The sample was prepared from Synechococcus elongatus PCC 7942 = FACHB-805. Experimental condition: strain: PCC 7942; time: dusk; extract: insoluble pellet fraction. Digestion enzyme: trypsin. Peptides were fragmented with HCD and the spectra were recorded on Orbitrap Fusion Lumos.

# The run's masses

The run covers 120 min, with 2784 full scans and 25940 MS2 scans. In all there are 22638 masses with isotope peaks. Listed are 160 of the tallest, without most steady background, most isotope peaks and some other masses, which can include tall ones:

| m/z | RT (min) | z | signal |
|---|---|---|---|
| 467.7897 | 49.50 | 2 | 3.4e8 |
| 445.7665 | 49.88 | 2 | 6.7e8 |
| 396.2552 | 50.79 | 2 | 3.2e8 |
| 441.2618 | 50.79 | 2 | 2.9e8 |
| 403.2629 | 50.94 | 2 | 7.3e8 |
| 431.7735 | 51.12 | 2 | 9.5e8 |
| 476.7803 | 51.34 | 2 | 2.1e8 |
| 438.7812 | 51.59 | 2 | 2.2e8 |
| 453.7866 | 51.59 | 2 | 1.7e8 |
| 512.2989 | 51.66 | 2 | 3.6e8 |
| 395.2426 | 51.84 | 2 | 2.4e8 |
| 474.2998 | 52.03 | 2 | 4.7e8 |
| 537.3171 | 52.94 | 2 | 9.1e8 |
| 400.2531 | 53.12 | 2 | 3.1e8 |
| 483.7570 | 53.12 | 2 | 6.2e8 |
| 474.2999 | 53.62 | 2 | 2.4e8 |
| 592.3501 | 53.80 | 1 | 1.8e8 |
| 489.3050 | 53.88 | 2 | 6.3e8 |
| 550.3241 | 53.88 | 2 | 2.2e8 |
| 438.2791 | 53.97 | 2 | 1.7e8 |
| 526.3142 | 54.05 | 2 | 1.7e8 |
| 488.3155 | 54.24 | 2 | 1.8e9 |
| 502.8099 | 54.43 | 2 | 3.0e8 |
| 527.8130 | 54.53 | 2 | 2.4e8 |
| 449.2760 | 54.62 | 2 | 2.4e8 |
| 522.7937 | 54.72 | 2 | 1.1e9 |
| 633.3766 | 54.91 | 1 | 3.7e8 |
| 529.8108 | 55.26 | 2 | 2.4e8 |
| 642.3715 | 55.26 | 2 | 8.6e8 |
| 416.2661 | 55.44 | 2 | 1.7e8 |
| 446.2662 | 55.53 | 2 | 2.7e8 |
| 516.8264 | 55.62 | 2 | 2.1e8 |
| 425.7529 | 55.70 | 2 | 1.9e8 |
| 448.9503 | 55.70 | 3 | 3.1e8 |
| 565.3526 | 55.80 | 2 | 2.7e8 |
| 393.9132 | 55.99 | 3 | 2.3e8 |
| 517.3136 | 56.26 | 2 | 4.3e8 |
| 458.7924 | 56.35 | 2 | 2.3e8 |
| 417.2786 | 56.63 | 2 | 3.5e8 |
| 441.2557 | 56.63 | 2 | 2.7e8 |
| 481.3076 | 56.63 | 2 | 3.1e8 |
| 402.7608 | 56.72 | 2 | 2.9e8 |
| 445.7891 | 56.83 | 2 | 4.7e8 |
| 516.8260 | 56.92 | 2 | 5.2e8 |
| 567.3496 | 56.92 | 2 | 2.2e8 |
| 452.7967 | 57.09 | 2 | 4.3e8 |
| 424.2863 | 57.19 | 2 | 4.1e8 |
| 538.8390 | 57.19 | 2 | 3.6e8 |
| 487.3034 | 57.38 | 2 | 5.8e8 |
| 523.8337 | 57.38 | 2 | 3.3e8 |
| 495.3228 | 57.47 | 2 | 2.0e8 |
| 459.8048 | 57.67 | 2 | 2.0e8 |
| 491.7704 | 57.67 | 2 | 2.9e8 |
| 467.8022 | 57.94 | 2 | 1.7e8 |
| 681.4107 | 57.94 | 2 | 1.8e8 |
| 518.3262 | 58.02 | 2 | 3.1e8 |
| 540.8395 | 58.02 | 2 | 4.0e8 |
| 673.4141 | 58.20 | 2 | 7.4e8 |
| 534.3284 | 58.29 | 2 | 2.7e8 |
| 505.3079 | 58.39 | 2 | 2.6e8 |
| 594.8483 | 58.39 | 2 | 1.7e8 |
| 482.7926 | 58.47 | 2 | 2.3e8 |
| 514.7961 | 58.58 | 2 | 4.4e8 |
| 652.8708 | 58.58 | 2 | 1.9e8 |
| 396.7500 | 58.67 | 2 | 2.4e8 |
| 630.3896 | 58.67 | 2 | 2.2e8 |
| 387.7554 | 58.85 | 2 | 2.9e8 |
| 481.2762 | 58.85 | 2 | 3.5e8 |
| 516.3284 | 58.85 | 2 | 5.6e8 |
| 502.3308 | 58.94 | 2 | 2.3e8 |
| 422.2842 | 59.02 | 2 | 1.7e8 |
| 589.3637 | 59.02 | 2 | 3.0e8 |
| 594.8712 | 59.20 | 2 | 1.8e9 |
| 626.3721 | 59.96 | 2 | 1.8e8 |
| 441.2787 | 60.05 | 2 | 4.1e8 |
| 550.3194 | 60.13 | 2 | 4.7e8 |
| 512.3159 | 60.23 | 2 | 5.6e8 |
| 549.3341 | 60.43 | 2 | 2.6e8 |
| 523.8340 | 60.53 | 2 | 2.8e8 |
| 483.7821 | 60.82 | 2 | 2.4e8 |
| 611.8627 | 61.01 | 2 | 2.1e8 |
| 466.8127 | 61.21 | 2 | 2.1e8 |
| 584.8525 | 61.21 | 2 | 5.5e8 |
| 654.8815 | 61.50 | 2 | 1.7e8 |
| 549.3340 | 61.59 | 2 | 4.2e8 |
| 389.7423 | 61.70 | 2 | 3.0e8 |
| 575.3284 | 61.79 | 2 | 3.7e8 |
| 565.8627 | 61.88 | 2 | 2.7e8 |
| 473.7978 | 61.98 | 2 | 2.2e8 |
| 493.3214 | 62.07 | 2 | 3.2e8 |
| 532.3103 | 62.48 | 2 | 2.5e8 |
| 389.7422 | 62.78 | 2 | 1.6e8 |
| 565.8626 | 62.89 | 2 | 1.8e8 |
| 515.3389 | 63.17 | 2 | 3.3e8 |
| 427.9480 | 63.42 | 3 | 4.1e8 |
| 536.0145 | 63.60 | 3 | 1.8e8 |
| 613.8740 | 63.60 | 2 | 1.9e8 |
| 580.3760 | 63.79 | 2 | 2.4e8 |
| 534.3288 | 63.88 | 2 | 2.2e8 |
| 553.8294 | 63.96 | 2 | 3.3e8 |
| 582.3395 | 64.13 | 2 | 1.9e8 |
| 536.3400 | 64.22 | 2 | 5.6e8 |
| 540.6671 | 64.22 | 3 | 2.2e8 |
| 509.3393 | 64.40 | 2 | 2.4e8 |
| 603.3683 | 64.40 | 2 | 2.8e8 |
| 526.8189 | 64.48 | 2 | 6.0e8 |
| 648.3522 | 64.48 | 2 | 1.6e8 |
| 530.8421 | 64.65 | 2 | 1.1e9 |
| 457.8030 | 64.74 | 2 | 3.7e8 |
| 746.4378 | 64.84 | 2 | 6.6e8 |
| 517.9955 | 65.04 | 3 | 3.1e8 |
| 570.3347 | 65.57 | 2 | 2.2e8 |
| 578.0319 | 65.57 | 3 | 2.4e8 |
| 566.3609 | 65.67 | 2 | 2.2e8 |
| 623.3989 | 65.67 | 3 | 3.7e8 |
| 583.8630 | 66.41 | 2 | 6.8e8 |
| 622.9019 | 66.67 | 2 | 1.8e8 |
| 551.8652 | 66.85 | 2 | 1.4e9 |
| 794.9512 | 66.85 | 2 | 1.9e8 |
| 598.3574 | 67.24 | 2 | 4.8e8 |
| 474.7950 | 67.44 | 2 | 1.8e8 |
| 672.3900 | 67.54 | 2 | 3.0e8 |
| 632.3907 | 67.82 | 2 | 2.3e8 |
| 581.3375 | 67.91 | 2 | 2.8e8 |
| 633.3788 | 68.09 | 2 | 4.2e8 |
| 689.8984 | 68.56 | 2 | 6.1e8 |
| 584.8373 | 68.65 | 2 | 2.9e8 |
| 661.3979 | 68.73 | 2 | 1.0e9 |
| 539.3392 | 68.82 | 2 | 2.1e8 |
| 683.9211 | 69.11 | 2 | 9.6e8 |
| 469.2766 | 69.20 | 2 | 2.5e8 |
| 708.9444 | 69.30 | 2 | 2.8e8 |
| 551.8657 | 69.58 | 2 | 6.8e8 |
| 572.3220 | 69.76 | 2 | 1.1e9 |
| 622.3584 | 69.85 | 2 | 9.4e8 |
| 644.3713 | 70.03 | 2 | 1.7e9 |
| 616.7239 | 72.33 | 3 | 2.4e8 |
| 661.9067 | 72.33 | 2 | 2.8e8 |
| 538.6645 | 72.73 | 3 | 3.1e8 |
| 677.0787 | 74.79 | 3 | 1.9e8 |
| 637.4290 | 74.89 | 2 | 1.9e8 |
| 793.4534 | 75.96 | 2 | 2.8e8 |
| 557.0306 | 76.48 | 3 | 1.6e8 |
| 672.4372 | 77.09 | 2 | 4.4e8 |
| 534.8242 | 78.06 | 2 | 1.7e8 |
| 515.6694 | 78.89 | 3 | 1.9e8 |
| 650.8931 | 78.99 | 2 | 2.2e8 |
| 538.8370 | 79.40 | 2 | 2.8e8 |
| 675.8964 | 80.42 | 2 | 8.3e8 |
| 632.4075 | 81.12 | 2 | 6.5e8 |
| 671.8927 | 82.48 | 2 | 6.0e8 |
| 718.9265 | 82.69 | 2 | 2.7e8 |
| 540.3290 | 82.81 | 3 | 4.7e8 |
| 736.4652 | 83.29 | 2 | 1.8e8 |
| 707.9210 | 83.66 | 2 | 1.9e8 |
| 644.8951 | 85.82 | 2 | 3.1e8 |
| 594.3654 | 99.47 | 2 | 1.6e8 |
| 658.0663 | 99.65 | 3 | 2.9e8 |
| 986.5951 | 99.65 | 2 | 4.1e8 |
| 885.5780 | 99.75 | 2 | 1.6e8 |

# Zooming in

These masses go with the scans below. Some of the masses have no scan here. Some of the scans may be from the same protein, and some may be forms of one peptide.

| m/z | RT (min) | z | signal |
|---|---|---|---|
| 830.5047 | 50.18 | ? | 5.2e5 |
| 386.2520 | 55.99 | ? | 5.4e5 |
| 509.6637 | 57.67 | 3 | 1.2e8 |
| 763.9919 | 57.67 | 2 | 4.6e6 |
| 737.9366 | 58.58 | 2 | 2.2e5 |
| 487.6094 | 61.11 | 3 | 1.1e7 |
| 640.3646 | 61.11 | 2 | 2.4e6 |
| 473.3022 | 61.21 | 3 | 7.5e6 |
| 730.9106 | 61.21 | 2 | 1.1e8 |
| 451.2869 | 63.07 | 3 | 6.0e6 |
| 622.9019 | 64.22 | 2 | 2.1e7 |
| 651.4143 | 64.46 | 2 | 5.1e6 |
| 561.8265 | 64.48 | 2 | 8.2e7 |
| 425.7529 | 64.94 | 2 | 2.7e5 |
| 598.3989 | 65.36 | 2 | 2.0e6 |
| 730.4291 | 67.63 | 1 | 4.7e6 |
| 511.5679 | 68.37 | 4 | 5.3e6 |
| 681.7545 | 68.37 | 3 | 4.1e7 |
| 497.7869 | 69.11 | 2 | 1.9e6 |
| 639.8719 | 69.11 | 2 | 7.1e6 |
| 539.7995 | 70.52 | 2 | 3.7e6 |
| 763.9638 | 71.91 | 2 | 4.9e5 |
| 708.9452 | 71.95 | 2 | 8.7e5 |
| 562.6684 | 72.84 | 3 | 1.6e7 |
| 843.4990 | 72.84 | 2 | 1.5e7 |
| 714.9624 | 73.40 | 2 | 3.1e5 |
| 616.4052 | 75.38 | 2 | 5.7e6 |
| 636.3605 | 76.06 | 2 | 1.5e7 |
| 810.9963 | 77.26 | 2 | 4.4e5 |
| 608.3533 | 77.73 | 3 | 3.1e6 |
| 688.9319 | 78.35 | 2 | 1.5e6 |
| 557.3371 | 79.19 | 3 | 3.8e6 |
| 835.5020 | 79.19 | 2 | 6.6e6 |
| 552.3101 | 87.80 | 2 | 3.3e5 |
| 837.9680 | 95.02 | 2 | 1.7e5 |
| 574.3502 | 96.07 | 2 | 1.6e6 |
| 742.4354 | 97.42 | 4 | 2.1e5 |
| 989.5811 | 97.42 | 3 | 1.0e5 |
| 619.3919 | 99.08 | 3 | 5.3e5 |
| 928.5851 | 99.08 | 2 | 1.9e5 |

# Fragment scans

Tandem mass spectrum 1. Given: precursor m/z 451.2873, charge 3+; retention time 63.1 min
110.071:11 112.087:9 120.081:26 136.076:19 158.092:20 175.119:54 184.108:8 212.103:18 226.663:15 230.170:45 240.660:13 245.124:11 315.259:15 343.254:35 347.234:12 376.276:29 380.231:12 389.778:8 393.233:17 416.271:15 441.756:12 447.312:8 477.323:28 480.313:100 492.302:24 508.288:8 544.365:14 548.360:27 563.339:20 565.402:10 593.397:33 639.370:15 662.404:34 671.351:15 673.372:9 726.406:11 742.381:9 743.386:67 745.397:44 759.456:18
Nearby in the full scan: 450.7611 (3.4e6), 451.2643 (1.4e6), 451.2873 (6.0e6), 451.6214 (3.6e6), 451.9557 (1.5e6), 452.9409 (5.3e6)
Sequence: (tmt)-IHLPNATK(tmt) (prob. 0.99)
Assigned peaks: 110.071: immonium H, 184.108: internal PN-CO, 212.103: internal PN, 230.170: tag ion, 240.660: b2(2+), 315.259: a1, 343.254: b1, 376.276: y1, 380.231: y5(2+), 477.323: y2, 480.313: b2, 548.360: y3, 565.402: a3, 593.397: b3, 662.404: y4, 759.456: y5

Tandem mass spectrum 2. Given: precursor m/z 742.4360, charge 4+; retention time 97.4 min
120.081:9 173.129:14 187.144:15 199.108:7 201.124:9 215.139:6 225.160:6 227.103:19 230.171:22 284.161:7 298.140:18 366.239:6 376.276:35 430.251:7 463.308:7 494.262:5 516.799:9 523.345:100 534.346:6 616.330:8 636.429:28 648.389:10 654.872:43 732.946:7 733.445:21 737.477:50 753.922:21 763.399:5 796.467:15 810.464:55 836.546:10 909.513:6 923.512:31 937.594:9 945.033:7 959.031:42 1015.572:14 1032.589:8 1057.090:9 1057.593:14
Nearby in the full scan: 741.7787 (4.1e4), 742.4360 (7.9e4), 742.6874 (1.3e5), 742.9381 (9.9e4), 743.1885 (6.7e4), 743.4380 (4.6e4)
Sequence: (tmt)-AEWFTSK(tmt)PTLPEAITVTIFK(tmt) (prob. 0.99)
Assigned peaks: 120.081: immonium F, 173.129: internal TV-CO, 187.144: internal TL-CO, 199.108: internal PT, 201.124: internal TV, 215.139: internal TL, 227.103: internal PE, 230.171: tag ion, 298.140: internal PEA, 376.276: y1, 430.251: b2, 523.345: y2, 616.330: b3, 636.429: y3, 654.872: b7(2+), 737.477: y4, 753.922: b9(2+), 763.399: b4, 810.464: b10(2+), 836.546: y5, 923.512: b12(2+), 937.594: y6, 959.031: b13(2+), 1015.572: b14(2+), 1057.090: b15-H2O(2+), 1057.593: b15-NH3(2+)

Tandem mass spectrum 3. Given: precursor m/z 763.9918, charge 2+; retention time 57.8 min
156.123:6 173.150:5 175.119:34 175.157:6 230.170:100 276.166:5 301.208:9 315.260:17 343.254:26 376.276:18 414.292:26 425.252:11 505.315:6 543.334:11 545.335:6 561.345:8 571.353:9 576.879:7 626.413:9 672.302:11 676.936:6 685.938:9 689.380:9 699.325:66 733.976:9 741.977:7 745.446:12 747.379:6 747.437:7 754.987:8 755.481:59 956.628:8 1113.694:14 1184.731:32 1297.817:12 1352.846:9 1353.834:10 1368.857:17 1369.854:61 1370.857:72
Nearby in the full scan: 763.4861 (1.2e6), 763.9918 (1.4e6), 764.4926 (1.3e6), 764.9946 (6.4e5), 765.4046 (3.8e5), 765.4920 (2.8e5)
Sequence: (tmt)-IAGQK(tmt)PVVTR (prob. 0.99)
Assigned peaks: 175.119: y1, 230.170: tag ion, 276.166: y2, 315.260: a1, 343.254: b1, 414.292: b2, 571.353: y5, 576.879: b7(2+), 626.413: b8(2+), 676.936: b9(2+), 754.987: p-H2O(2+), 755.481: p-NH3(2+), 956.628: b5, 1113.694: y8, 1184.731: y9

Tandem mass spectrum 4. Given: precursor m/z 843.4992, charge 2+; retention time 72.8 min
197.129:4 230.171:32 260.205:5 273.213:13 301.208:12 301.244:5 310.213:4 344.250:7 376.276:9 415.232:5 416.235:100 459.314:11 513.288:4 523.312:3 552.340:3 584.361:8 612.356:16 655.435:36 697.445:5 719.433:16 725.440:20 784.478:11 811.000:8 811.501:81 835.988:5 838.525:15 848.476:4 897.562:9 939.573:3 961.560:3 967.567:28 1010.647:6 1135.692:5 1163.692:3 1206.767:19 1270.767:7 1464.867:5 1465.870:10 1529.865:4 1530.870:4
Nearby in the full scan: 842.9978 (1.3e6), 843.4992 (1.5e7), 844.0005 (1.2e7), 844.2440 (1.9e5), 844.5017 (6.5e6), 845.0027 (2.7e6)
Sequence: (tmt)-ADPVLLEPVM(ox)K(tmt) (prob. 0.99)
Assigned peaks: 197.129: internal PV, 230.171: tag ion, 273.213: a1, 301.208: b1, 310.213: internal PVL, 376.276: y1, 416.235: b2, 459.314: y2-CH4SO, 513.288: b3, 523.312: y2, 552.340: internal PVLLE, 584.361: a4, 612.356: b4, 655.435: y4-CH4SO, 697.445: a5, 719.433: y4, 725.440: b5, 784.478: y5-CH4SO, 811.501: p-CH4SO(2+), 838.525: b6, 848.476: y5, 897.562: y6-CH4SO, 939.573: a7, 961.560: y6, 967.567: b7, 1010.647: y7-CH4SO, 1135.692: a9, 1163.692: b9, 1206.767: y9-CH4SO, 1270.767: y9

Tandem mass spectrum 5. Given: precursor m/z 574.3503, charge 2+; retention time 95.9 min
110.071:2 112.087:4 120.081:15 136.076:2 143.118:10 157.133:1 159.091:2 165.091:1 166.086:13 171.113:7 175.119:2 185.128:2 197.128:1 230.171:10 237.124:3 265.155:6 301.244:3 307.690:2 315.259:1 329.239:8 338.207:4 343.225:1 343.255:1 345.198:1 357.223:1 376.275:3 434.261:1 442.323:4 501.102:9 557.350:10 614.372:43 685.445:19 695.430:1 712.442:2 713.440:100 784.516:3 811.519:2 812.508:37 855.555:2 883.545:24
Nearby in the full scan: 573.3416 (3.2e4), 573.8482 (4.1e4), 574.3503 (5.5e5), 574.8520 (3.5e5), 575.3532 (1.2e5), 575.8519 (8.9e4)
Sequence: (tmt)-VLDGVVAVF (prob. 0.99)
Assigned peaks: 120.081: immonium F, 143.118: internal VA-CO, 166.086: y1, 171.113: internal VA, 230.171: tag ion, 265.155: y2, 301.244: a1, 329.239: b1, 442.323: b2, 557.350: b3, 614.372: b4, 685.445: a5, 695.430: b5-H2O, 713.440: b5, 784.516: a6, 812.508: b6, 855.555: a7, 883.545: b7

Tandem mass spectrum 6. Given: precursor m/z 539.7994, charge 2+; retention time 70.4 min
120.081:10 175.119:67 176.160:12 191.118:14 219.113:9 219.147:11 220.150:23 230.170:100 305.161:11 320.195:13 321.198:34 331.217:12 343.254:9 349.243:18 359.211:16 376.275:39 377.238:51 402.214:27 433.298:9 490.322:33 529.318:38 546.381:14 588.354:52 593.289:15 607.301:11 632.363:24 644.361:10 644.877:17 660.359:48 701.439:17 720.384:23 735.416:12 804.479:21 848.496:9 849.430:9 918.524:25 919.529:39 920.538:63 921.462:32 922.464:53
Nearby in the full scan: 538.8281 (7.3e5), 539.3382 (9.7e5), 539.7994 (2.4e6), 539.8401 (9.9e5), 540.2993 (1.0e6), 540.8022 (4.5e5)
Sequence: (tmt)-ELGMPFR (prob. 0.99)
Assigned peaks: 120.081: immonium F, 175.119: y1, 230.170: tag ion, 305.161: y2-NH3, 331.217: a1, 359.211: b1, 402.214: y3-NH3, 529.318: b3, 607.301: y5, 632.363: a4, 660.359: b4, 720.384: y6

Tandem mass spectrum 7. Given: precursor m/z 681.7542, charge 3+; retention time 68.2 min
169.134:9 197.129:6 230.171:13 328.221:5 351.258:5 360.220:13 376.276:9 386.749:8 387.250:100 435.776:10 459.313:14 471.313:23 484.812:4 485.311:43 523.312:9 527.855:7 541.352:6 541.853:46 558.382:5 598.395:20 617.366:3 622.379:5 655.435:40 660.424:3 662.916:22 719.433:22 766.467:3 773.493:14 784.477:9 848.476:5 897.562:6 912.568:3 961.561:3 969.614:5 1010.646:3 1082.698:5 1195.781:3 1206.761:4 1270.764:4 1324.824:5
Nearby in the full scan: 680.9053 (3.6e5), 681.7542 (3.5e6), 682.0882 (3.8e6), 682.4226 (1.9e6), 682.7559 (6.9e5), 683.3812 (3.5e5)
Relative to scan 4, this peptide measures about 357.26 Da heavier. Shared peaks include that scan's y1, y2, y4, y5, y6 and y9. Shifted by that mass: that scan's b2 to 773.493 (b3 here), b4 to 969.614 (b5 here), b5 to 1082.698 (b6 here), b6 to 1195.781 (b7 here), b7 to 1324.824 (b8 here).
Sequence: (tmt)-K(tmt)ADPVLLEPVM(ox)K(tmt) (prob. 0.99)
Assigned peaks: 169.134: internal PV-CO, 197.129: internal PV, 230.171: tag ion, 328.221: y4-CH4SO(2+), 360.220: y4(2+), 376.276: y1, 387.250: b3(2+), 435.776: b4(2+), 459.313: y2-CH4SO, 485.311: b5(2+), 523.312: y2, 541.853: b6(2+), 558.382: y3-CH4SO, 598.395: b7(2+), 622.379: y3, 655.435: y4-CH4SO, 660.424: p-CH4SO(3+), 662.916: b8(2+), 719.433: y4, 773.493: b3, 784.477: y5-CH4SO, 848.476: y5, 897.562: y6-CH4SO, 961.561: y6, 969.614: b5, 1010.646: y7-CH4SO, 1082.698: b6, 1195.781: b7, 1206.761: y9-CH4SO, 1270.764: y9, 1324.824: b8

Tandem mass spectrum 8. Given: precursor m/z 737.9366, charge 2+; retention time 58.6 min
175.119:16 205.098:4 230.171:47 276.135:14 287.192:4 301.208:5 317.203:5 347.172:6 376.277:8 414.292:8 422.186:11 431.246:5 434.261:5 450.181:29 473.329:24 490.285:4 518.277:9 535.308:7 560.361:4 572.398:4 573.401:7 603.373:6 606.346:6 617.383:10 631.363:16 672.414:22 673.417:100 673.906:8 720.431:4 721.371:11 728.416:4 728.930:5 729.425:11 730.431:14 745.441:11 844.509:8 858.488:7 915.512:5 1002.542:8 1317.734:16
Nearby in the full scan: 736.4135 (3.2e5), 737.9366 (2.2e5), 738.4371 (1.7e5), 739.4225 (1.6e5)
Sequence: (tmt)-SNSLVQGSPK(tmt) (prob. 0.99)
Assigned peaks: 230.171: tag ion, 317.203: b1, 376.277: y1, 431.246: b2, 473.329: y2, 490.285: a3, 518.277: b3, 560.361: y3, 603.373: a4, 617.383: y4, 631.363: b4, 728.416: y5-NH3, 728.930: p-H2O(2+), 729.425: p-NH3(2+), 730.431: b5, 745.441: y5, 844.509: y6, 858.488: b6, 915.512: b7, 1002.542: b8

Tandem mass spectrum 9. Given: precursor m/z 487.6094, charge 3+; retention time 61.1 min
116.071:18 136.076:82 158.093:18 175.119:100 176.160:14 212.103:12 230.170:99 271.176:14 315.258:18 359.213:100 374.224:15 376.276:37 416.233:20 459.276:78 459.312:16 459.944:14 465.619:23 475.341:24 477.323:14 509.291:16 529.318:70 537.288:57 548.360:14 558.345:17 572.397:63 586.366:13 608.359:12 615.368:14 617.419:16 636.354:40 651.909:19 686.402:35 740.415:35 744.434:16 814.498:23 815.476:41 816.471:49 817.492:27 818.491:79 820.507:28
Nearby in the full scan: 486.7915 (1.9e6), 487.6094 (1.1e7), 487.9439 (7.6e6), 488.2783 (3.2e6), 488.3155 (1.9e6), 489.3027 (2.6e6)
Sequence: (tmt)-GSYVYNATK(tmt) (prob. 0.99)
Assigned peaks: 136.076: immonium Y, 230.170: tag ion, 374.224: b2, 376.276: y1, 459.312: y2-H2O, 477.323: y2, 509.291: a3, 537.288: b3, 548.360: y3, 608.359: a4, 636.354: b4

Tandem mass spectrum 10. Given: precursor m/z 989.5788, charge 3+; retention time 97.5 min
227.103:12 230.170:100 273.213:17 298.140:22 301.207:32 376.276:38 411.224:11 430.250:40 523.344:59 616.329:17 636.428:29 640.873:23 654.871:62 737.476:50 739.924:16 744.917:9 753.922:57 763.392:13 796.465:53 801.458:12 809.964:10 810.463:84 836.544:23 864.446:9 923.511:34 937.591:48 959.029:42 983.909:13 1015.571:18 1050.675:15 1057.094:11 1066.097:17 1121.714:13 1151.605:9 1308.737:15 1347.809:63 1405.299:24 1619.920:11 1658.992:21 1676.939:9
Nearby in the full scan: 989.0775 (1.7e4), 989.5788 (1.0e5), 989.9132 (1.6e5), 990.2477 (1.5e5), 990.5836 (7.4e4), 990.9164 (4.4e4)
Same neutral mass as scan 2, at another charge and at about the same time. Recurring here: scan 2's b13(2+), b14(2+), y1, y2, y3, y4, y5 and y6.
Sequence: (tmt)-AEWFTSK(tmt)PTLPEAITVTIFK(tmt) (prob. 0.99)
Assigned peaks: 227.103: internal PE, 230.170: tag ion, 273.213: a1, 298.140: internal PEA, 301.207: b1, 376.276: y1, 411.224: internal LPEA, 430.250: b2, 523.344: y2, 616.329: b3, 636.428: y3, 654.871: b7(2+), 737.476: y4, 744.917: b9-H2O(2+), 753.922: b9(2+), 763.392: b4, 801.458: b10-H2O(2+), 810.463: b10(2+), 836.544: y5, 864.446: b5, 923.511: b12(2+), 937.591: y6, 959.029: b13(2+), 983.909: p-NH3(3+), 1015.571: b14(2+), 1050.675: y7, 1057.094: b15-H2O(2+), 1066.097: b15(2+), 1121.714: y8, 1308.737: b7, 1347.809: y10, 1619.920: b10, 1658.992: y13

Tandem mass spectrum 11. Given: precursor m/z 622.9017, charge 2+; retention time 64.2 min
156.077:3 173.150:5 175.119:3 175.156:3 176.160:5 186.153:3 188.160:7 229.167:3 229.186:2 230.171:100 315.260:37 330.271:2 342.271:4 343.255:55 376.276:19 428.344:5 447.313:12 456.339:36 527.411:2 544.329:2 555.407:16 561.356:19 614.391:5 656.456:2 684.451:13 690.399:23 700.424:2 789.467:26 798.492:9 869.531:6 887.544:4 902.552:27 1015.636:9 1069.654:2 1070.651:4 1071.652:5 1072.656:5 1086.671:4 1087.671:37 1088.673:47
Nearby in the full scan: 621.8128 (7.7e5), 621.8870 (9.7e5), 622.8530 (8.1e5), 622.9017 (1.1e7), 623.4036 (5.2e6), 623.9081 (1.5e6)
Sequence: (tmt)-IIVENAK(tmt) (prob. 0.99)
Assigned peaks: 230.171: tag ion, 315.260: a1, 343.255: b1, 376.276: y1, 428.344: a2, 447.313: y2, 456.339: b2, 527.411: a3, 544.329: y3-NH3, 555.407: b3, 561.356: y3, 614.391: p-NH3(2+), 656.456: a4, 684.451: b4, 690.399: y4, 789.467: y5, 798.492: b5, 869.531: b6, 902.552: y6

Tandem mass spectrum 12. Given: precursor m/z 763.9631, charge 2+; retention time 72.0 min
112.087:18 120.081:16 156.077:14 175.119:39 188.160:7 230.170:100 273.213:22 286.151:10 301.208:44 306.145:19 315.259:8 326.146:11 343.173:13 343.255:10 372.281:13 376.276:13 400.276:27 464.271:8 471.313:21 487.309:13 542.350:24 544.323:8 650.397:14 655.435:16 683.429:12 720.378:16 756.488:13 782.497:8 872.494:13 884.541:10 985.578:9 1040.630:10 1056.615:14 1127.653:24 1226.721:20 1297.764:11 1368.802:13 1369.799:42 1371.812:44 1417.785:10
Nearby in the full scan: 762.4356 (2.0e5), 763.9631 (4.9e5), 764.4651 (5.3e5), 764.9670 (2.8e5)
Sequence: (tmt)-AVAALTQVGLAQR (prob. 0.99)
Assigned peaks: 112.087: immonium R-NH3, 175.119: y1, 230.170: tag ion, 273.213: a1, 286.151: y2-NH3, 301.208: b1, 372.281: a2, 400.276: b2, 471.313: b3, 542.350: b4, 544.323: y5, 655.435: b5, 756.488: b6, 872.494: y8, 884.541: b7, 985.578: y9, 1040.630: b9, 1056.615: y10, 1127.653: y11, 1226.721: y12

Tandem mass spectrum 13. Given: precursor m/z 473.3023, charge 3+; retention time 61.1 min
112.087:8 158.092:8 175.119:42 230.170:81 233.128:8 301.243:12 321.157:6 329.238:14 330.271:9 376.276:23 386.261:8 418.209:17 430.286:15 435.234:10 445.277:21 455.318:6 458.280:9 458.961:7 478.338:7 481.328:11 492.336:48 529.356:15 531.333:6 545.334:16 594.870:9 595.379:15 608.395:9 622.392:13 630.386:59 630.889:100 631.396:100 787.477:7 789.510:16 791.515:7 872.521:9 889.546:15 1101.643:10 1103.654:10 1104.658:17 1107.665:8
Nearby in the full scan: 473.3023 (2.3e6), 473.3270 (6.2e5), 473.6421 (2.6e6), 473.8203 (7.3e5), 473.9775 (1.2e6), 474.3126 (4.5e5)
Sequence: (tmt)-VTVPK(tmt)PYR (prob. 0.99)
Assigned peaks: 112.087: immonium R-NH3, 158.092: y1-NH3, 175.119: y1, 230.170: tag ion, 301.243: a1, 321.157: y2-NH3, 329.238: b1, 418.209: y3-NH3, 430.286: b2, 435.234: y3, 445.277: y5(2+), 492.336: b5(2+), 529.356: b3, 545.334: y7(2+), 608.395: b4-H2O, 622.392: b7(2+), 872.521: y5-NH3, 889.546: y5

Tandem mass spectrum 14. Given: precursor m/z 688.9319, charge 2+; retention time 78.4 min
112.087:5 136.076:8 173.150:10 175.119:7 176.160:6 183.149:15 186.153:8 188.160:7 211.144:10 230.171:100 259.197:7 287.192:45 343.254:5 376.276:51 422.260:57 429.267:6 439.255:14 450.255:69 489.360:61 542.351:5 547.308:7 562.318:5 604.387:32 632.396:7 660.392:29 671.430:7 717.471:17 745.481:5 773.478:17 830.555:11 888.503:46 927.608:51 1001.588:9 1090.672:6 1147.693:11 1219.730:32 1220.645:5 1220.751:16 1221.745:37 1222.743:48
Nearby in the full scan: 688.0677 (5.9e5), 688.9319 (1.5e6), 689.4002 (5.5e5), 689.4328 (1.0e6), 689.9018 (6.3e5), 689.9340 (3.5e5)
Sequence: (tmt)-GYPLIDIK(tmt) (prob. 0.99)
Assigned peaks: 136.076: immonium Y, 183.149: internal PL-CO, 211.144: internal PL, 230.171: tag ion, 259.197: a1, 287.192: b1, 376.276: y1, 422.260: a2, 439.255: internal PLID, 450.255: b2, 489.360: y2, 547.308: b3, 604.387: y3, 632.396: a4, 660.392: b4, 717.471: y4, 745.481: a5, 773.478: b5, 830.555: y5, 888.503: b6, 927.608: y6, 1001.588: b7, 1090.672: y7

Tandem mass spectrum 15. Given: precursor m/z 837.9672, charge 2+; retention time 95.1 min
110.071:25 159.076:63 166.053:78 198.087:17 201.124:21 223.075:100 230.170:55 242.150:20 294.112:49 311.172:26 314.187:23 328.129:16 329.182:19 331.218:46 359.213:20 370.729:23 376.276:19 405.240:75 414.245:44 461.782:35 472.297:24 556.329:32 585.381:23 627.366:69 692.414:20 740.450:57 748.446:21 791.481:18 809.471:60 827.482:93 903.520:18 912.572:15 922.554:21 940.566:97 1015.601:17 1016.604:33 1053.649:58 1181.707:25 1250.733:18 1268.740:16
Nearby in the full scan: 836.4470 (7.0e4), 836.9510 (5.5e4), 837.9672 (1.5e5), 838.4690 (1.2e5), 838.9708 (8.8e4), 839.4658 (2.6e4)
Sequence: (tmt)-TPQALSLLQSLAGM(ox) (prob. 0.99)
Assigned peaks: 159.076: y2-CH4SO, 166.053: y1, 201.124: internal LS, 223.075: y2, 230.170: tag ion, 242.150: internal LQ, 294.112: y3, 311.172: internal LQS-H2O, 329.182: internal LQS, 331.218: b1, 556.329: b3, 627.366: b4, 740.450: b5, 809.471: b6-H2O, 827.482: b6, 912.572: a7, 922.554: b7-H2O, 940.566: b7, 1053.649: b8, 1181.707: b9, 1250.733: b10-H2O, 1268.740: b10

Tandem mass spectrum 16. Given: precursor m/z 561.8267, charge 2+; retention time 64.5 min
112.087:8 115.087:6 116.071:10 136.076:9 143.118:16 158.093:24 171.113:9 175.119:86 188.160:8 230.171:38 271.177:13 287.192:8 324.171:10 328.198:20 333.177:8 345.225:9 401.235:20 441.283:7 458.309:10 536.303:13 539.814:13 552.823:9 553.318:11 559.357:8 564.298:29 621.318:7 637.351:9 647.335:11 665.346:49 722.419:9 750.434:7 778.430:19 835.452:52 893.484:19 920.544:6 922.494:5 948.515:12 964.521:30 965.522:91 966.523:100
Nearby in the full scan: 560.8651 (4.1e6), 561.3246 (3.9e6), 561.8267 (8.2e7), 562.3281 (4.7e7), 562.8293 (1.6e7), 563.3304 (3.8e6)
Sequence: (tmt)-GNYTLGLR (prob. 0.99)
Assigned peaks: 112.087: immonium R-NH3, 136.076: immonium Y, 143.118: internal LG-CO, 158.093: y1-NH3, 171.113: internal LG, 175.119: y1, 230.171: tag ion, 271.177: y2-NH3, 287.192: b1, 328.198: y3-NH3, 345.225: y3, 401.235: b2, 441.283: y4-NH3, 458.309: y4, 536.303: a3, 552.823: p-H2O(2+), 553.318: p-NH3(2+), 559.357: y5, 564.298: b3, 637.351: a4, 647.335: b4-H2O, 665.346: b4, 722.419: y6, 750.434: a5, 778.430: b5, 835.452: b6

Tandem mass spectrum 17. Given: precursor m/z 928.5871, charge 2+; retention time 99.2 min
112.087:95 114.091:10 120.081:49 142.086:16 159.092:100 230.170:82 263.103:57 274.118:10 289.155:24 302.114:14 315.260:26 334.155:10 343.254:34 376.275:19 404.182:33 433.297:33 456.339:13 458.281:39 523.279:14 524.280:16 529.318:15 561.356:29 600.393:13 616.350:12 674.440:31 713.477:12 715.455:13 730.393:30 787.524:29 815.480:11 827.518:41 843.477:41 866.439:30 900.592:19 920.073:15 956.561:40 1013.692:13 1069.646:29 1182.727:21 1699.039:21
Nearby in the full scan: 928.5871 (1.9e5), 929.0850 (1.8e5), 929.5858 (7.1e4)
Sequence: (tmt)-IDASNLILLLQGK(tmt) (prob. 0.99)
Assigned peaks: 230.170: tag ion, 315.260: a1, 343.254: b1, 376.275: y1, 433.297: y2, 458.281: b2, 529.318: b3, 561.356: y3, 616.350: b4, 674.440: y4, 730.393: b5, 787.524: y5, 815.480: a6, 843.477: b6, 920.073: p-NH3(2+), 956.561: b7, 1013.692: y7, 1069.646: b8, 1182.727: b9

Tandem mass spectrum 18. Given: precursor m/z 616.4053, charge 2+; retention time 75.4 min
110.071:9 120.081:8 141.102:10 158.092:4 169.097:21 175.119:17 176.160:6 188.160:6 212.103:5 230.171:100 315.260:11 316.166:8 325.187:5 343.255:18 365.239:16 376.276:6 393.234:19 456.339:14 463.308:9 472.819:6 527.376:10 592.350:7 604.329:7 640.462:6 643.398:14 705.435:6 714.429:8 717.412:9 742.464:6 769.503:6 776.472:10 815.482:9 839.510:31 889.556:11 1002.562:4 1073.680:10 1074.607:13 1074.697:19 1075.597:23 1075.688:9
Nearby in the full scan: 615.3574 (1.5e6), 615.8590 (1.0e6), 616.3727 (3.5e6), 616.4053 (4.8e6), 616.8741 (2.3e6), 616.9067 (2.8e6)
Sequence: (tmt)-LLALESK(tmt) (prob. 0.99)
Assigned peaks: 230.171: tag ion, 315.260: a1, 343.255: b1, 376.276: y1, 456.339: b2, 463.308: y2, 527.376: b3, 592.350: y3, 640.462: b4, 705.435: y4, 769.503: b5, 776.472: y5, 889.556: y6
Likely interfering peptide: (tmt)-YPNLLAGVR [z=2] - 175.119: y1, 604.329: b3, 717.412: b4, 742.464: y7, 839.510: y8

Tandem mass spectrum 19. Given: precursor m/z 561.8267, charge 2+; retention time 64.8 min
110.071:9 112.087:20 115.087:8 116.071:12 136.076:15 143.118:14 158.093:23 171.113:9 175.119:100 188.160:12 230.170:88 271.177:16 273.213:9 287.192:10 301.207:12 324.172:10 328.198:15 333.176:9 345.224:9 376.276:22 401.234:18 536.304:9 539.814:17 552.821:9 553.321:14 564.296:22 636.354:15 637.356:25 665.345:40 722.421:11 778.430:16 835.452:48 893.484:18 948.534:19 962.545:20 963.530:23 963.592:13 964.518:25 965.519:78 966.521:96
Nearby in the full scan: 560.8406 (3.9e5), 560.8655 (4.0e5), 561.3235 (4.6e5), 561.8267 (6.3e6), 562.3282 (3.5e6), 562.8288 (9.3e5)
Same precursor as scan 16 and at about the same time. Shared peaks include scan 16's b2, b3, b4, b5, b6, y1, y3 and y6.
Sequence: (tmt)-GNYTLGLR (prob. 0.99)
Assigned peaks: 112.087: immonium R-NH3, 136.076: immonium Y, 143.118: internal LG-CO, 158.093: y1-NH3, 171.113: internal LG, 175.119: y1, 230.170: tag ion, 271.177: y2-NH3, 287.192: b1, 328.198: y3-NH3, 345.224: y3, 401.234: b2, 536.304: a3, 552.821: p-H2O(2+), 564.296: b3, 637.356: a4, 665.345: b4, 722.421: y6, 778.430: b5, 835.452: b6, 948.534: b7

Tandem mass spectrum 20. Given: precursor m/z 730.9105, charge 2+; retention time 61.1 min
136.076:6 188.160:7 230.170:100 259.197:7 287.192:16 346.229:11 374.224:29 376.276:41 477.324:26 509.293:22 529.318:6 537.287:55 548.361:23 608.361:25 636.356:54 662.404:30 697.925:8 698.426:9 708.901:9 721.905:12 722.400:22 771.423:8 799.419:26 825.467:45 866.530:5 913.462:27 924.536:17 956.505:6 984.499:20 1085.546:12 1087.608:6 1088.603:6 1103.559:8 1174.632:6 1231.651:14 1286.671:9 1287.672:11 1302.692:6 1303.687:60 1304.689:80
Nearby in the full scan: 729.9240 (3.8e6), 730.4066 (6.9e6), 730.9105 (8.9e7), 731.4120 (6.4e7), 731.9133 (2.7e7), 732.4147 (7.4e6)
Same neutral mass as scan 9, at another charge and at about the same time. Recurring here: scan 9's b2, b3, b4, y1, y2 and y3.
Sequence: (tmt)-GSYVYNATK(tmt) (prob. 0.99)
Assigned peaks: 136.076: immonium Y, 230.170: tag ion, 259.197: a1, 287.192: b1, 346.229: a2, 374.224: b2, 376.276: y1, 477.324: y2, 509.293: a3, 537.287: b3, 548.361: y3, 608.361: a4, 636.356: b4, 662.404: y4, 721.905: p-H2O(2+), 722.400: p-NH3(2+), 771.423: a5, 799.419: b5, 825.467: y5, 913.462: b6, 924.536: y6, 956.505: a7, 984.499: b7, 1085.546: b8, 1087.608: y7, 1088.603: y7 isotope, 1174.632: y8

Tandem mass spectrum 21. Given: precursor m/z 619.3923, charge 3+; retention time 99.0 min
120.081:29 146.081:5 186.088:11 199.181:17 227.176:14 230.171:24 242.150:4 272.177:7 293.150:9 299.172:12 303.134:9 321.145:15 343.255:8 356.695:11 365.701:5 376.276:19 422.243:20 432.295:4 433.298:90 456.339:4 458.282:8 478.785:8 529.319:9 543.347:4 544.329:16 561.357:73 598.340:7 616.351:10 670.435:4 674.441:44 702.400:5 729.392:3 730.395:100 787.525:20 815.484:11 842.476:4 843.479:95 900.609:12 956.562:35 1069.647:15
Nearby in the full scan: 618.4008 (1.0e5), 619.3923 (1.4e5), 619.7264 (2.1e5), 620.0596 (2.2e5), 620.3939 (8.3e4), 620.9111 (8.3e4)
Same neutral mass as scan 17, in a different charge state and at about the same time. Shared peaks include that scan's b6, b7, b8, y1, y2, y3, y4 and y5.
Sequence: (tmt)-IDASNLILLLQGK(tmt) (prob. 0.99)
Assigned peaks: 186.088: internal QG, 199.181: internal LI-CO, 227.176: internal LI, 230.171: tag ion, 242.150: internal LQ, 299.172: internal LQG, 343.255: b1, 376.276: y1, 433.298: y2, 458.282: b2, 529.319: b3, 543.347: y3-H2O, 544.329: y3-NH3, 561.357: y3, 598.340: b4-H2O, 616.351: b4, 674.441: y4, 702.400: a5, 730.395: b5, 787.525: y5, 815.484: a6, 843.479: b6, 900.609: y6, 956.562: b7, 1069.647: b8

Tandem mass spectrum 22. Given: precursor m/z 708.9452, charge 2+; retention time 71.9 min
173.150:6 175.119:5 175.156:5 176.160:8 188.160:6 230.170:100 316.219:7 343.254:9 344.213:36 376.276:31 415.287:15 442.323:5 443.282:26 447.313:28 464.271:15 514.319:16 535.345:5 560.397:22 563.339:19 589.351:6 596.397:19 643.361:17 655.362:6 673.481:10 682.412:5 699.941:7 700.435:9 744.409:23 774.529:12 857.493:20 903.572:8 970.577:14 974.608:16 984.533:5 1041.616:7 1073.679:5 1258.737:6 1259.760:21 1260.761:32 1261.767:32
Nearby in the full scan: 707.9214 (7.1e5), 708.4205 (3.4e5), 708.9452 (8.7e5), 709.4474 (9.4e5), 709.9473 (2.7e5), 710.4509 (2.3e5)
Sequence: (tmt)-NVAETIIAK(tmt) (prob. 0.99)
Assigned peaks: 230.170: tag ion, 316.219: a1, 344.213: b1, 376.276: y1, 415.287: a2, 443.282: b2, 447.313: y2, 514.319: b3, 560.397: y3, 643.361: b4, 673.481: y4, 699.941: p-H2O(2+), 700.435: p-NH3(2+), 744.409: b5, 774.529: y5, 857.493: b6, 903.572: y6, 970.577: b7, 974.608: y7, 1041.616: b8, 1073.679: y8

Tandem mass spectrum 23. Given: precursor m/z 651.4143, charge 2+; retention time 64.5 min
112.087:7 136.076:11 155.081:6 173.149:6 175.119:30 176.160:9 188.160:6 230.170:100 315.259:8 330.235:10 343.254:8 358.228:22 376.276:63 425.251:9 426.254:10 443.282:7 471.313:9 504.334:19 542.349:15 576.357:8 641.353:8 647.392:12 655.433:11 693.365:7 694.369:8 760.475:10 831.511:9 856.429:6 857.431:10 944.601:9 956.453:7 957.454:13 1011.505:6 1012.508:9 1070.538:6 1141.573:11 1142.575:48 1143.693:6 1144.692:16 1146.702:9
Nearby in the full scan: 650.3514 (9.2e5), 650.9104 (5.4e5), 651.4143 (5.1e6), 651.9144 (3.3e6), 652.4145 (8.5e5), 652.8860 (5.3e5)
Sequence: (tmt)-QLAIAAEK(tmt) (prob. 0.99)
Assigned peaks: 230.170: tag ion, 330.235: a1, 358.228: b1, 376.276: y1, 471.313: b2, 542.349: b3, 576.357: y3, 647.392: y4, 655.433: b4, 760.475: y5, 831.511: y6, 944.601: y7

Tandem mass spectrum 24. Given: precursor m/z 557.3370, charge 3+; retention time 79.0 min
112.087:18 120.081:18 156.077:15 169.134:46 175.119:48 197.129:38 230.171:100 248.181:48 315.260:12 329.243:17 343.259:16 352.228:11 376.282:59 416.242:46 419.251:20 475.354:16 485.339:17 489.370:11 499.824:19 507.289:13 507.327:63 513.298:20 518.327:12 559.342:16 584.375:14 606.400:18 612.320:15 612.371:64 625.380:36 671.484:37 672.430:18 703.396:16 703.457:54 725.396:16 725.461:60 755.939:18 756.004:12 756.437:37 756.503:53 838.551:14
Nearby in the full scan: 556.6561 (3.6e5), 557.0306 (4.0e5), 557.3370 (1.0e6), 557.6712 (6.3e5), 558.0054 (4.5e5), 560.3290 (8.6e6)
Relative to scan 4, this peptide measures about 15.99 Da lighter. Recurring here: scan 4's b2, b3, b4 and y1. Moved by the same mass: scan 4's y2 to 507.327.
Sequence: (tmt)-ADPVLLEPVMK(tmt) (prob. 0.99)
Assigned peaks: 352.228: y4(2+), 376.282: y1, 416.242: b2, 507.327: y2, 513.298: b3, 584.375: a4, 606.400: y3, 612.371: b4, 703.457: y4, 725.461: b5, 838.551: b6

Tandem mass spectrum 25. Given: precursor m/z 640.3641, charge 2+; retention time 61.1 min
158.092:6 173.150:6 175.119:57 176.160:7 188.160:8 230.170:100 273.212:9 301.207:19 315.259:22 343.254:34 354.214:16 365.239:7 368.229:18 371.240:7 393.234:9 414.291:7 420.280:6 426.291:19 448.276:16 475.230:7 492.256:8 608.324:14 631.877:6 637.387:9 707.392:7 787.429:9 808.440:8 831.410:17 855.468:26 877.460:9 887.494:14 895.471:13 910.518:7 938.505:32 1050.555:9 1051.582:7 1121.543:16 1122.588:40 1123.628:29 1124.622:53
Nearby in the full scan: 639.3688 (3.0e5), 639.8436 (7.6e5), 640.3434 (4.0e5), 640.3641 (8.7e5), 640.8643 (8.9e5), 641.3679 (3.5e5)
Sequence: (tmt)-YSQVTSPIR (prob. 0.99)
Assigned peaks: 158.092: y1-NH3, 175.119: y1, 230.170: tag ion, 365.239: a1, 368.229: y3-NH3, 393.234: b1, 608.324: b3, 707.392: b4, 808.440: b5, 877.460: b6-H2O, 887.494: y8, 895.471: b6

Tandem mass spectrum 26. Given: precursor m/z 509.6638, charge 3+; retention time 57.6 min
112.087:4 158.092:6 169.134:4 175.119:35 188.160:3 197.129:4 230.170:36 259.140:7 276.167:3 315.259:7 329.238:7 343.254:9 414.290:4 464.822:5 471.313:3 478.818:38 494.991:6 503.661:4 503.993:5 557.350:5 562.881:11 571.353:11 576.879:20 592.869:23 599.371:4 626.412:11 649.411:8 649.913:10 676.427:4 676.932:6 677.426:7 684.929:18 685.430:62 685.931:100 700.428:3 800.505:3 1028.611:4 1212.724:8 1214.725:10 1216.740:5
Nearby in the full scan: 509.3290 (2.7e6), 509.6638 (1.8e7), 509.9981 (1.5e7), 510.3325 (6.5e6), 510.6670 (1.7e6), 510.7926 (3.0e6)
The same neutral mass as scan 3, at another charge and at about the same time. Recurring here: that scan's b1, b2, b7(2+), b8(2+), b9(2+), y1, y2 and y5.
Sequence: (tmt)-IAGQK(tmt)PVVTR (prob. 0.99)
Assigned peaks: 112.087: immonium R-NH3, 158.092: y1-NH3, 175.119: y1, 230.170: tag ion, 259.140: y2-NH3, 276.167: y2, 315.259: a1, 343.254: b1, 414.290: b2, 471.313: b3, 478.818: b5(2+), 503.661: p-H2O(3+), 503.993: p-NH3(3+), 557.350: y8(2+), 571.353: y5, 576.879: b7(2+), 592.869: y9(2+), 599.371: b4, 626.412: b8(2+), 676.932: b9(2+), 677.426: b9(2+) isotope

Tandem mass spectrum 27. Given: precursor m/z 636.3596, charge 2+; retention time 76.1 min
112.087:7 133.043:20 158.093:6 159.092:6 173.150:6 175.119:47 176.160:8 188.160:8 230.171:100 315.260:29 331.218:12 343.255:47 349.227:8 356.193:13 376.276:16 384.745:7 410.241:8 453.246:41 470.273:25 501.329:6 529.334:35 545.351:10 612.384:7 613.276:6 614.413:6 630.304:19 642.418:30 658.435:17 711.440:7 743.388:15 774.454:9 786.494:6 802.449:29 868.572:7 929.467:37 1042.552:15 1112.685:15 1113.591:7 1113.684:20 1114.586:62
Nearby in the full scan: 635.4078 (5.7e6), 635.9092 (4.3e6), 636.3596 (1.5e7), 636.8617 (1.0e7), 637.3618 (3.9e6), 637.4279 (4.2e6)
Sequence: (tmt)-LWIC(cam)PPTR (prob. 0.95)
Assigned peaks: 112.087: immonium R-NH3, 133.043: immonium C(cam), 158.093: y1-NH3, 159.092: immonium W, 175.119: y1, 230.171: tag ion, 315.260: a1, 343.255: b1, 356.193: y3-NH3, 453.246: y4-NH3, 470.273: y4, 529.334: b2, 613.276: y5-NH3, 630.304: y5, 642.418: b3, 743.388: y6, 774.454: a4, 802.449: b4, 929.467: y7
Likely interfering peptide: (tmt)-TITLPLVQR [z=2] - 545.351: b3, 612.384: y5, 658.435: b4, 868.572: b6

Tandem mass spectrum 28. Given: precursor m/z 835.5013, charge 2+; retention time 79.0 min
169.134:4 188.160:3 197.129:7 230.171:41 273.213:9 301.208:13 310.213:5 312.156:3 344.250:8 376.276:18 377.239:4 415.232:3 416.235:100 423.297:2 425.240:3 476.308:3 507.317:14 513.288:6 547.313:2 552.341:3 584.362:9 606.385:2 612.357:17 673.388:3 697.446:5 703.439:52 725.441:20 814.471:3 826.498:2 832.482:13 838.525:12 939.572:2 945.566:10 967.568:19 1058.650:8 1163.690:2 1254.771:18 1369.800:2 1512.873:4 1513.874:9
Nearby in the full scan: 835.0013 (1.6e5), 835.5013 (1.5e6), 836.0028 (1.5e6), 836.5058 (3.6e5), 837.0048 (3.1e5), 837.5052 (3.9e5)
The same neutral mass as scan 24, at another charge and at about the same time. The peaks in common include scan 24's b2, b3, b4, y1, y2 and y3.
Sequence: (tmt)-ADPVLLEPVMK(tmt) (prob. 0.99)
Assigned peaks: 169.134: internal PV-CO, 197.129: internal PV, 230.171: tag ion, 273.213: a1, 301.208: b1, 310.213: internal PVL, 312.156: internal DPV, 376.276: y1, 416.235: b2, 423.297: internal PVLL, 425.240: internal DPVL, 507.317: y2, 513.288: b3, 552.341: internal PVLLE, 584.362: a4, 606.385: y3, 612.357: b4, 697.446: a5, 703.439: y4, 725.441: b5, 814.471: y5-H2O, 826.498: p-H2O(2+), 832.482: y5, 838.525: b6, 939.572: a7, 945.566: y6, 967.568: b7, 1058.650: y7, 1163.690: b9, 1254.771: y9, 1369.800: y10

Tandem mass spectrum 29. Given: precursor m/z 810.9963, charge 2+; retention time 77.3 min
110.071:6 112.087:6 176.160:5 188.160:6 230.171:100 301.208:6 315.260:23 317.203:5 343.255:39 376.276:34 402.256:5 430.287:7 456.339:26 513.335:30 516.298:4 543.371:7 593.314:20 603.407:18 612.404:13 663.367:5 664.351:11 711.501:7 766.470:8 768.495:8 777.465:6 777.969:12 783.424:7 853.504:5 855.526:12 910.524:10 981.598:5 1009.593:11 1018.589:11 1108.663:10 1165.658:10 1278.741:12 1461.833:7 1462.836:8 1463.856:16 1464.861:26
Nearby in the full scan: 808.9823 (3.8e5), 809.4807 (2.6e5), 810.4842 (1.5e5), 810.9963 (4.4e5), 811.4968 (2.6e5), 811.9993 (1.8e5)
Sequence: (tmt)-ILFYSGVVHK(tmt) (prob. 0.99)
Assigned peaks: 110.071: immonium H, 230.171: tag ion, 315.260: a1, 343.255: b1, 376.276: y1, 456.339: b2, 513.335: y2, 603.407: b3, 612.404: y3, 766.470: b4, 768.495: y5, 853.504: b5, 855.526: y6, 910.524: b6, 981.598: a7, 1009.593: b7, 1018.589: y7, 1108.663: b8, 1165.658: y8, 1278.741: y9

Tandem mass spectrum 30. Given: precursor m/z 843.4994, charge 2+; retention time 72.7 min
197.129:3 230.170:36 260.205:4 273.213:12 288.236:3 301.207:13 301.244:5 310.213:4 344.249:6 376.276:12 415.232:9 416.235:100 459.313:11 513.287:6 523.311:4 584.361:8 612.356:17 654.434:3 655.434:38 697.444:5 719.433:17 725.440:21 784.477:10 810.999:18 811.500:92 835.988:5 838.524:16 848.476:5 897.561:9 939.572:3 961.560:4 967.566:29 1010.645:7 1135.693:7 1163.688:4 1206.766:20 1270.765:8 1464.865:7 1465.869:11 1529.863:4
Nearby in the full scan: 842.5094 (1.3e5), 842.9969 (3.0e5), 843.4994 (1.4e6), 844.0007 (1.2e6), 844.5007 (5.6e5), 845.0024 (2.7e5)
Same precursor as scan 4 and at about the same time. The peaks in common include that scan's b7, b9, y1, y2, y4, y5, y6 and y9.
Sequence: (tmt)-ADPVLLEPVM(ox)K(tmt) (prob. 0.99)
Assigned peaks: 197.129: internal PV, 230.170: tag ion, 273.213: a1, 301.207: b1, 310.213: internal PVL, 376.276: y1, 416.235: b2, 459.313: y2-CH4SO, 513.287: b3, 523.311: y2, 584.361: a4, 612.356: b4, 655.434: y4-CH4SO, 697.444: a5, 719.433: y4, 725.440: b5, 784.477: y5-CH4SO, 811.500: p-CH4SO(2+), 838.524: b6, 848.476: y5, 897.561: y6-CH4SO, 939.572: a7, 961.560: y6, 967.566: b7, 1010.645: y7-CH4SO, 1135.693: a9, 1163.688: b9, 1206.766: y9-CH4SO, 1270.765: y9

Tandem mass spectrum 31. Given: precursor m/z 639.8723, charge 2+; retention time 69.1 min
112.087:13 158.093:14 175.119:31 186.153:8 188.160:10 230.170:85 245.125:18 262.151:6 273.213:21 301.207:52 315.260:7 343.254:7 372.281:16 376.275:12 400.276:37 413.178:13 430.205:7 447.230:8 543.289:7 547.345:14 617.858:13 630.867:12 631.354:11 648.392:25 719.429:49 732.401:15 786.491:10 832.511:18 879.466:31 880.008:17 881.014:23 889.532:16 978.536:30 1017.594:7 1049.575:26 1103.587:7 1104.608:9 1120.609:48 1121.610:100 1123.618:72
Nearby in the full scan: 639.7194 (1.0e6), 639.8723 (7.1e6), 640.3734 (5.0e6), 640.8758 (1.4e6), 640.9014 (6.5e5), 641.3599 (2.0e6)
Sequence: (tmt)-AVFTALGQSR (prob. 0.99)
Assigned peaks: 112.087: immonium R-NH3, 158.093: y1-NH3, 175.119: y1, 230.170: tag ion, 245.125: y2-NH3, 262.151: y2, 273.213: a1, 301.207: b1, 372.281: a2, 400.276: b2, 430.205: y4-NH3, 447.230: y4, 543.289: y5-NH3, 547.345: b3, 630.867: p-H2O(2+), 631.354: y6, 648.392: b4, 719.429: b5, 732.401: y7, 832.511: b6, 879.466: y8, 889.532: b7, 978.536: y9, 1017.594: b8

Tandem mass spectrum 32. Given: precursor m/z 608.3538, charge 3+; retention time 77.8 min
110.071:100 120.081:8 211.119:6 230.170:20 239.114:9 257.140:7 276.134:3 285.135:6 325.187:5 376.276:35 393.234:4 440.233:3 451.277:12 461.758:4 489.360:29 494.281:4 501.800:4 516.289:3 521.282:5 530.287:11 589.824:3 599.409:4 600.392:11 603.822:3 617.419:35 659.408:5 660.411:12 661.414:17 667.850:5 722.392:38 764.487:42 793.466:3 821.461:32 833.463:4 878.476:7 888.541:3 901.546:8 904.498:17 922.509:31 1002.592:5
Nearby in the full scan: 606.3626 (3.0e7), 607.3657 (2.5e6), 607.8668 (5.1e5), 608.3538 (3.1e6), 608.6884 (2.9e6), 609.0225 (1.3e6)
Sequence: (tmt)-YTDLVTHFQIK(tmt) (prob. 0.99)
Assigned peaks: 110.071: immonium H, 120.081: immonium F, 211.119: internal TH-CO, 230.170: tag ion, 239.114: internal TH, 257.140: internal HF-CO, 276.134: internal FQ, 285.135: internal HF, 376.276: y1, 393.234: b1, 451.277: y5(2+), 489.360: y2, 494.281: b2, 501.800: y6(2+), 521.282: b7-H2O(2+), 530.287: b7(2+), 599.409: y3-H2O, 600.392: y3-NH3, 603.822: b8(2+), 617.419: y3, 667.850: b9(2+), 722.392: b4, 764.487: y4, 793.466: a5, 821.461: b5, 901.546: y5, 904.498: b6-H2O, 922.509: b6, 1002.592: y6

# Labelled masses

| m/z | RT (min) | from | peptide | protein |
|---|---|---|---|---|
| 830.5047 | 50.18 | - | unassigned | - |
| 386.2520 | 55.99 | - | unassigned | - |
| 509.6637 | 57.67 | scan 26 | (tmt)-IAGQK(tmt)PVVTR | rplE |
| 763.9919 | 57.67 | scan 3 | (tmt)-IAGQK(tmt)PVVTR | rplE |
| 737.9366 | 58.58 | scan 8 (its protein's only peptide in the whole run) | (tmt)-SNSLVQGSPK(tmt) | YHS domain protein (Q31M18) (rests on one peptide) |
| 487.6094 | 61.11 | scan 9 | (tmt)-GSYVYNATK(tmt) | fusA |
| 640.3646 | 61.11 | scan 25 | (tmt)-YSQVTSPIR | Exoribonuclease II (Q31P65) |
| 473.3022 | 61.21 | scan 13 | (tmt)-VTVPK(tmt)PYR | Aminopeptidase N (Q31P53) |
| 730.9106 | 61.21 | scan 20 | (tmt)-GSYVYNATK(tmt) | fusA |
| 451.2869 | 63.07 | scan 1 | (tmt)-IHLPNATK(tmt) | Aminopeptidase N (Q31P53) |
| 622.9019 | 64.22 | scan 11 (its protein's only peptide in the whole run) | (tmt)-IIVENAK(tmt) | thiG (rests on one peptide) |
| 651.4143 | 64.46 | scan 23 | (tmt)-QLAIAAEK(tmt) | Exoribonuclease II (Q31P65) |
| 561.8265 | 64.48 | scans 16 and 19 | (tmt)-GNYTLGLR | rplE |
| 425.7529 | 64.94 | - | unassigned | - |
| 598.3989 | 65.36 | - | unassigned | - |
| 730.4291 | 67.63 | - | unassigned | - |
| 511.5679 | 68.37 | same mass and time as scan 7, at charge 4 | (tmt)-K(tmt)ADPVLLEPVM(ox)K(tmt) | fusA |
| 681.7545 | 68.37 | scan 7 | (tmt)-K(tmt)ADPVLLEPVM(ox)K(tmt) | fusA |
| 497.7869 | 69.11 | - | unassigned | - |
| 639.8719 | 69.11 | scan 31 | (tmt)-AVFTALGQSR | Aminopeptidase N (Q31P53) |
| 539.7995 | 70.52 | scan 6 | (tmt)-ELGMPFR | rplE |
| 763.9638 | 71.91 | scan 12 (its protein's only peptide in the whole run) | (tmt)-AVAALTQVGLAQR | ATPase (Q31NC5) (rests on one peptide) |
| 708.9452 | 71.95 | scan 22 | (tmt)-NVAETIIAK(tmt) | fusA |
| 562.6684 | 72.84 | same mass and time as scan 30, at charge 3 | (tmt)-ADPVLLEPVM(ox)K(tmt) | fusA |
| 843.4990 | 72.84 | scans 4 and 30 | (tmt)-ADPVLLEPVM(ox)K(tmt) | fusA |
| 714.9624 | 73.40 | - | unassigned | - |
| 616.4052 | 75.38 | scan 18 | (tmt)-LLALESK(tmt) | Aminopeptidase N (Q31P53) |
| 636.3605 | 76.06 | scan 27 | (tmt)-LWIC(cam)PPTR | Aconitate hydratase B (Q31PT6) |
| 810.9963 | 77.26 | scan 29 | (tmt)-ILFYSGVVHK(tmt) | fusA |
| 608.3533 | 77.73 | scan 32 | (tmt)-YTDLVTHFQIK(tmt) | Exoribonuclease II (Q31P65) |
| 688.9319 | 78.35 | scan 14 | (tmt)-GYPLIDIK(tmt) | fusA |
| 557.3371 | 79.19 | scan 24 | (tmt)-ADPVLLEPVMK(tmt) | fusA |
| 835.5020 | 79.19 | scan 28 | (tmt)-ADPVLLEPVMK(tmt) | fusA |
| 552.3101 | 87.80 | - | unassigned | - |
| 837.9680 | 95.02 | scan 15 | (tmt)-TPQALSLLQSLAGM(ox) | Aminopeptidase N (Q31P53) |
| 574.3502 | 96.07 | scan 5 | (tmt)-VLDGVVAVF | fusA |
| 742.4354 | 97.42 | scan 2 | (tmt)-AEWFTSK(tmt)PTLPEAITVTIFK(tmt) | Aconitate hydratase B (Q31PT6) |
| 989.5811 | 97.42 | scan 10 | (tmt)-AEWFTSK(tmt)PTLPEAITVTIFK(tmt) | Aconitate hydratase B (Q31PT6) |
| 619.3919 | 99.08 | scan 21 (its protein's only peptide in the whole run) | (tmt)-IDASNLILLLQGK(tmt) | ANL02 (Q8KUX3) (rests on one peptide) |
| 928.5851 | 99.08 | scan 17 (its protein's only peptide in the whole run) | (tmt)-IDASNLILLLQGK(tmt) | ANL02 (Q8KUX3) (rests on one peptide) |

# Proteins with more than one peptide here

- Scans 1, 13, 15, 18 and 31: 5 peptides of Aminopeptidase N (Synpcc7942_1136, Q31P53). These scans cover residues 101-108, 173-180, 640-649, 797-810 and 858-864 of its 865 residues.
- Scans 2, 10 and 27: 2 peptides of Aconitate hydratase B (Synpcc7942_0903, Q31PT6). These scans cover residues 154-173 and 724-731 of its 861 residues.
- Scans 3, 6, 16, 19 and 26: 3 peptides of Large ribosomal subunit protein uL5 (rplE, Q31L19). These scans cover residues 59-68, 125-132 and 171-177 of its 179 residues.
- Scans 4, 5, 7, 9, 14, 20, 22, 24, 28, 29 and 30: 7 peptides of Elongation factor G (fusA, Q31PV4). These scans cover residues 30-39, 98-106, 338-346, 556-563, 595-606 and 681-689 of its 694 residues.
- Scans 23, 25 and 32: 3 peptides of Exoribonuclease II (Synpcc7942_1124, Q31P65). These scans cover residues 143-150, 531-539 and 541-551 of its 670 residues.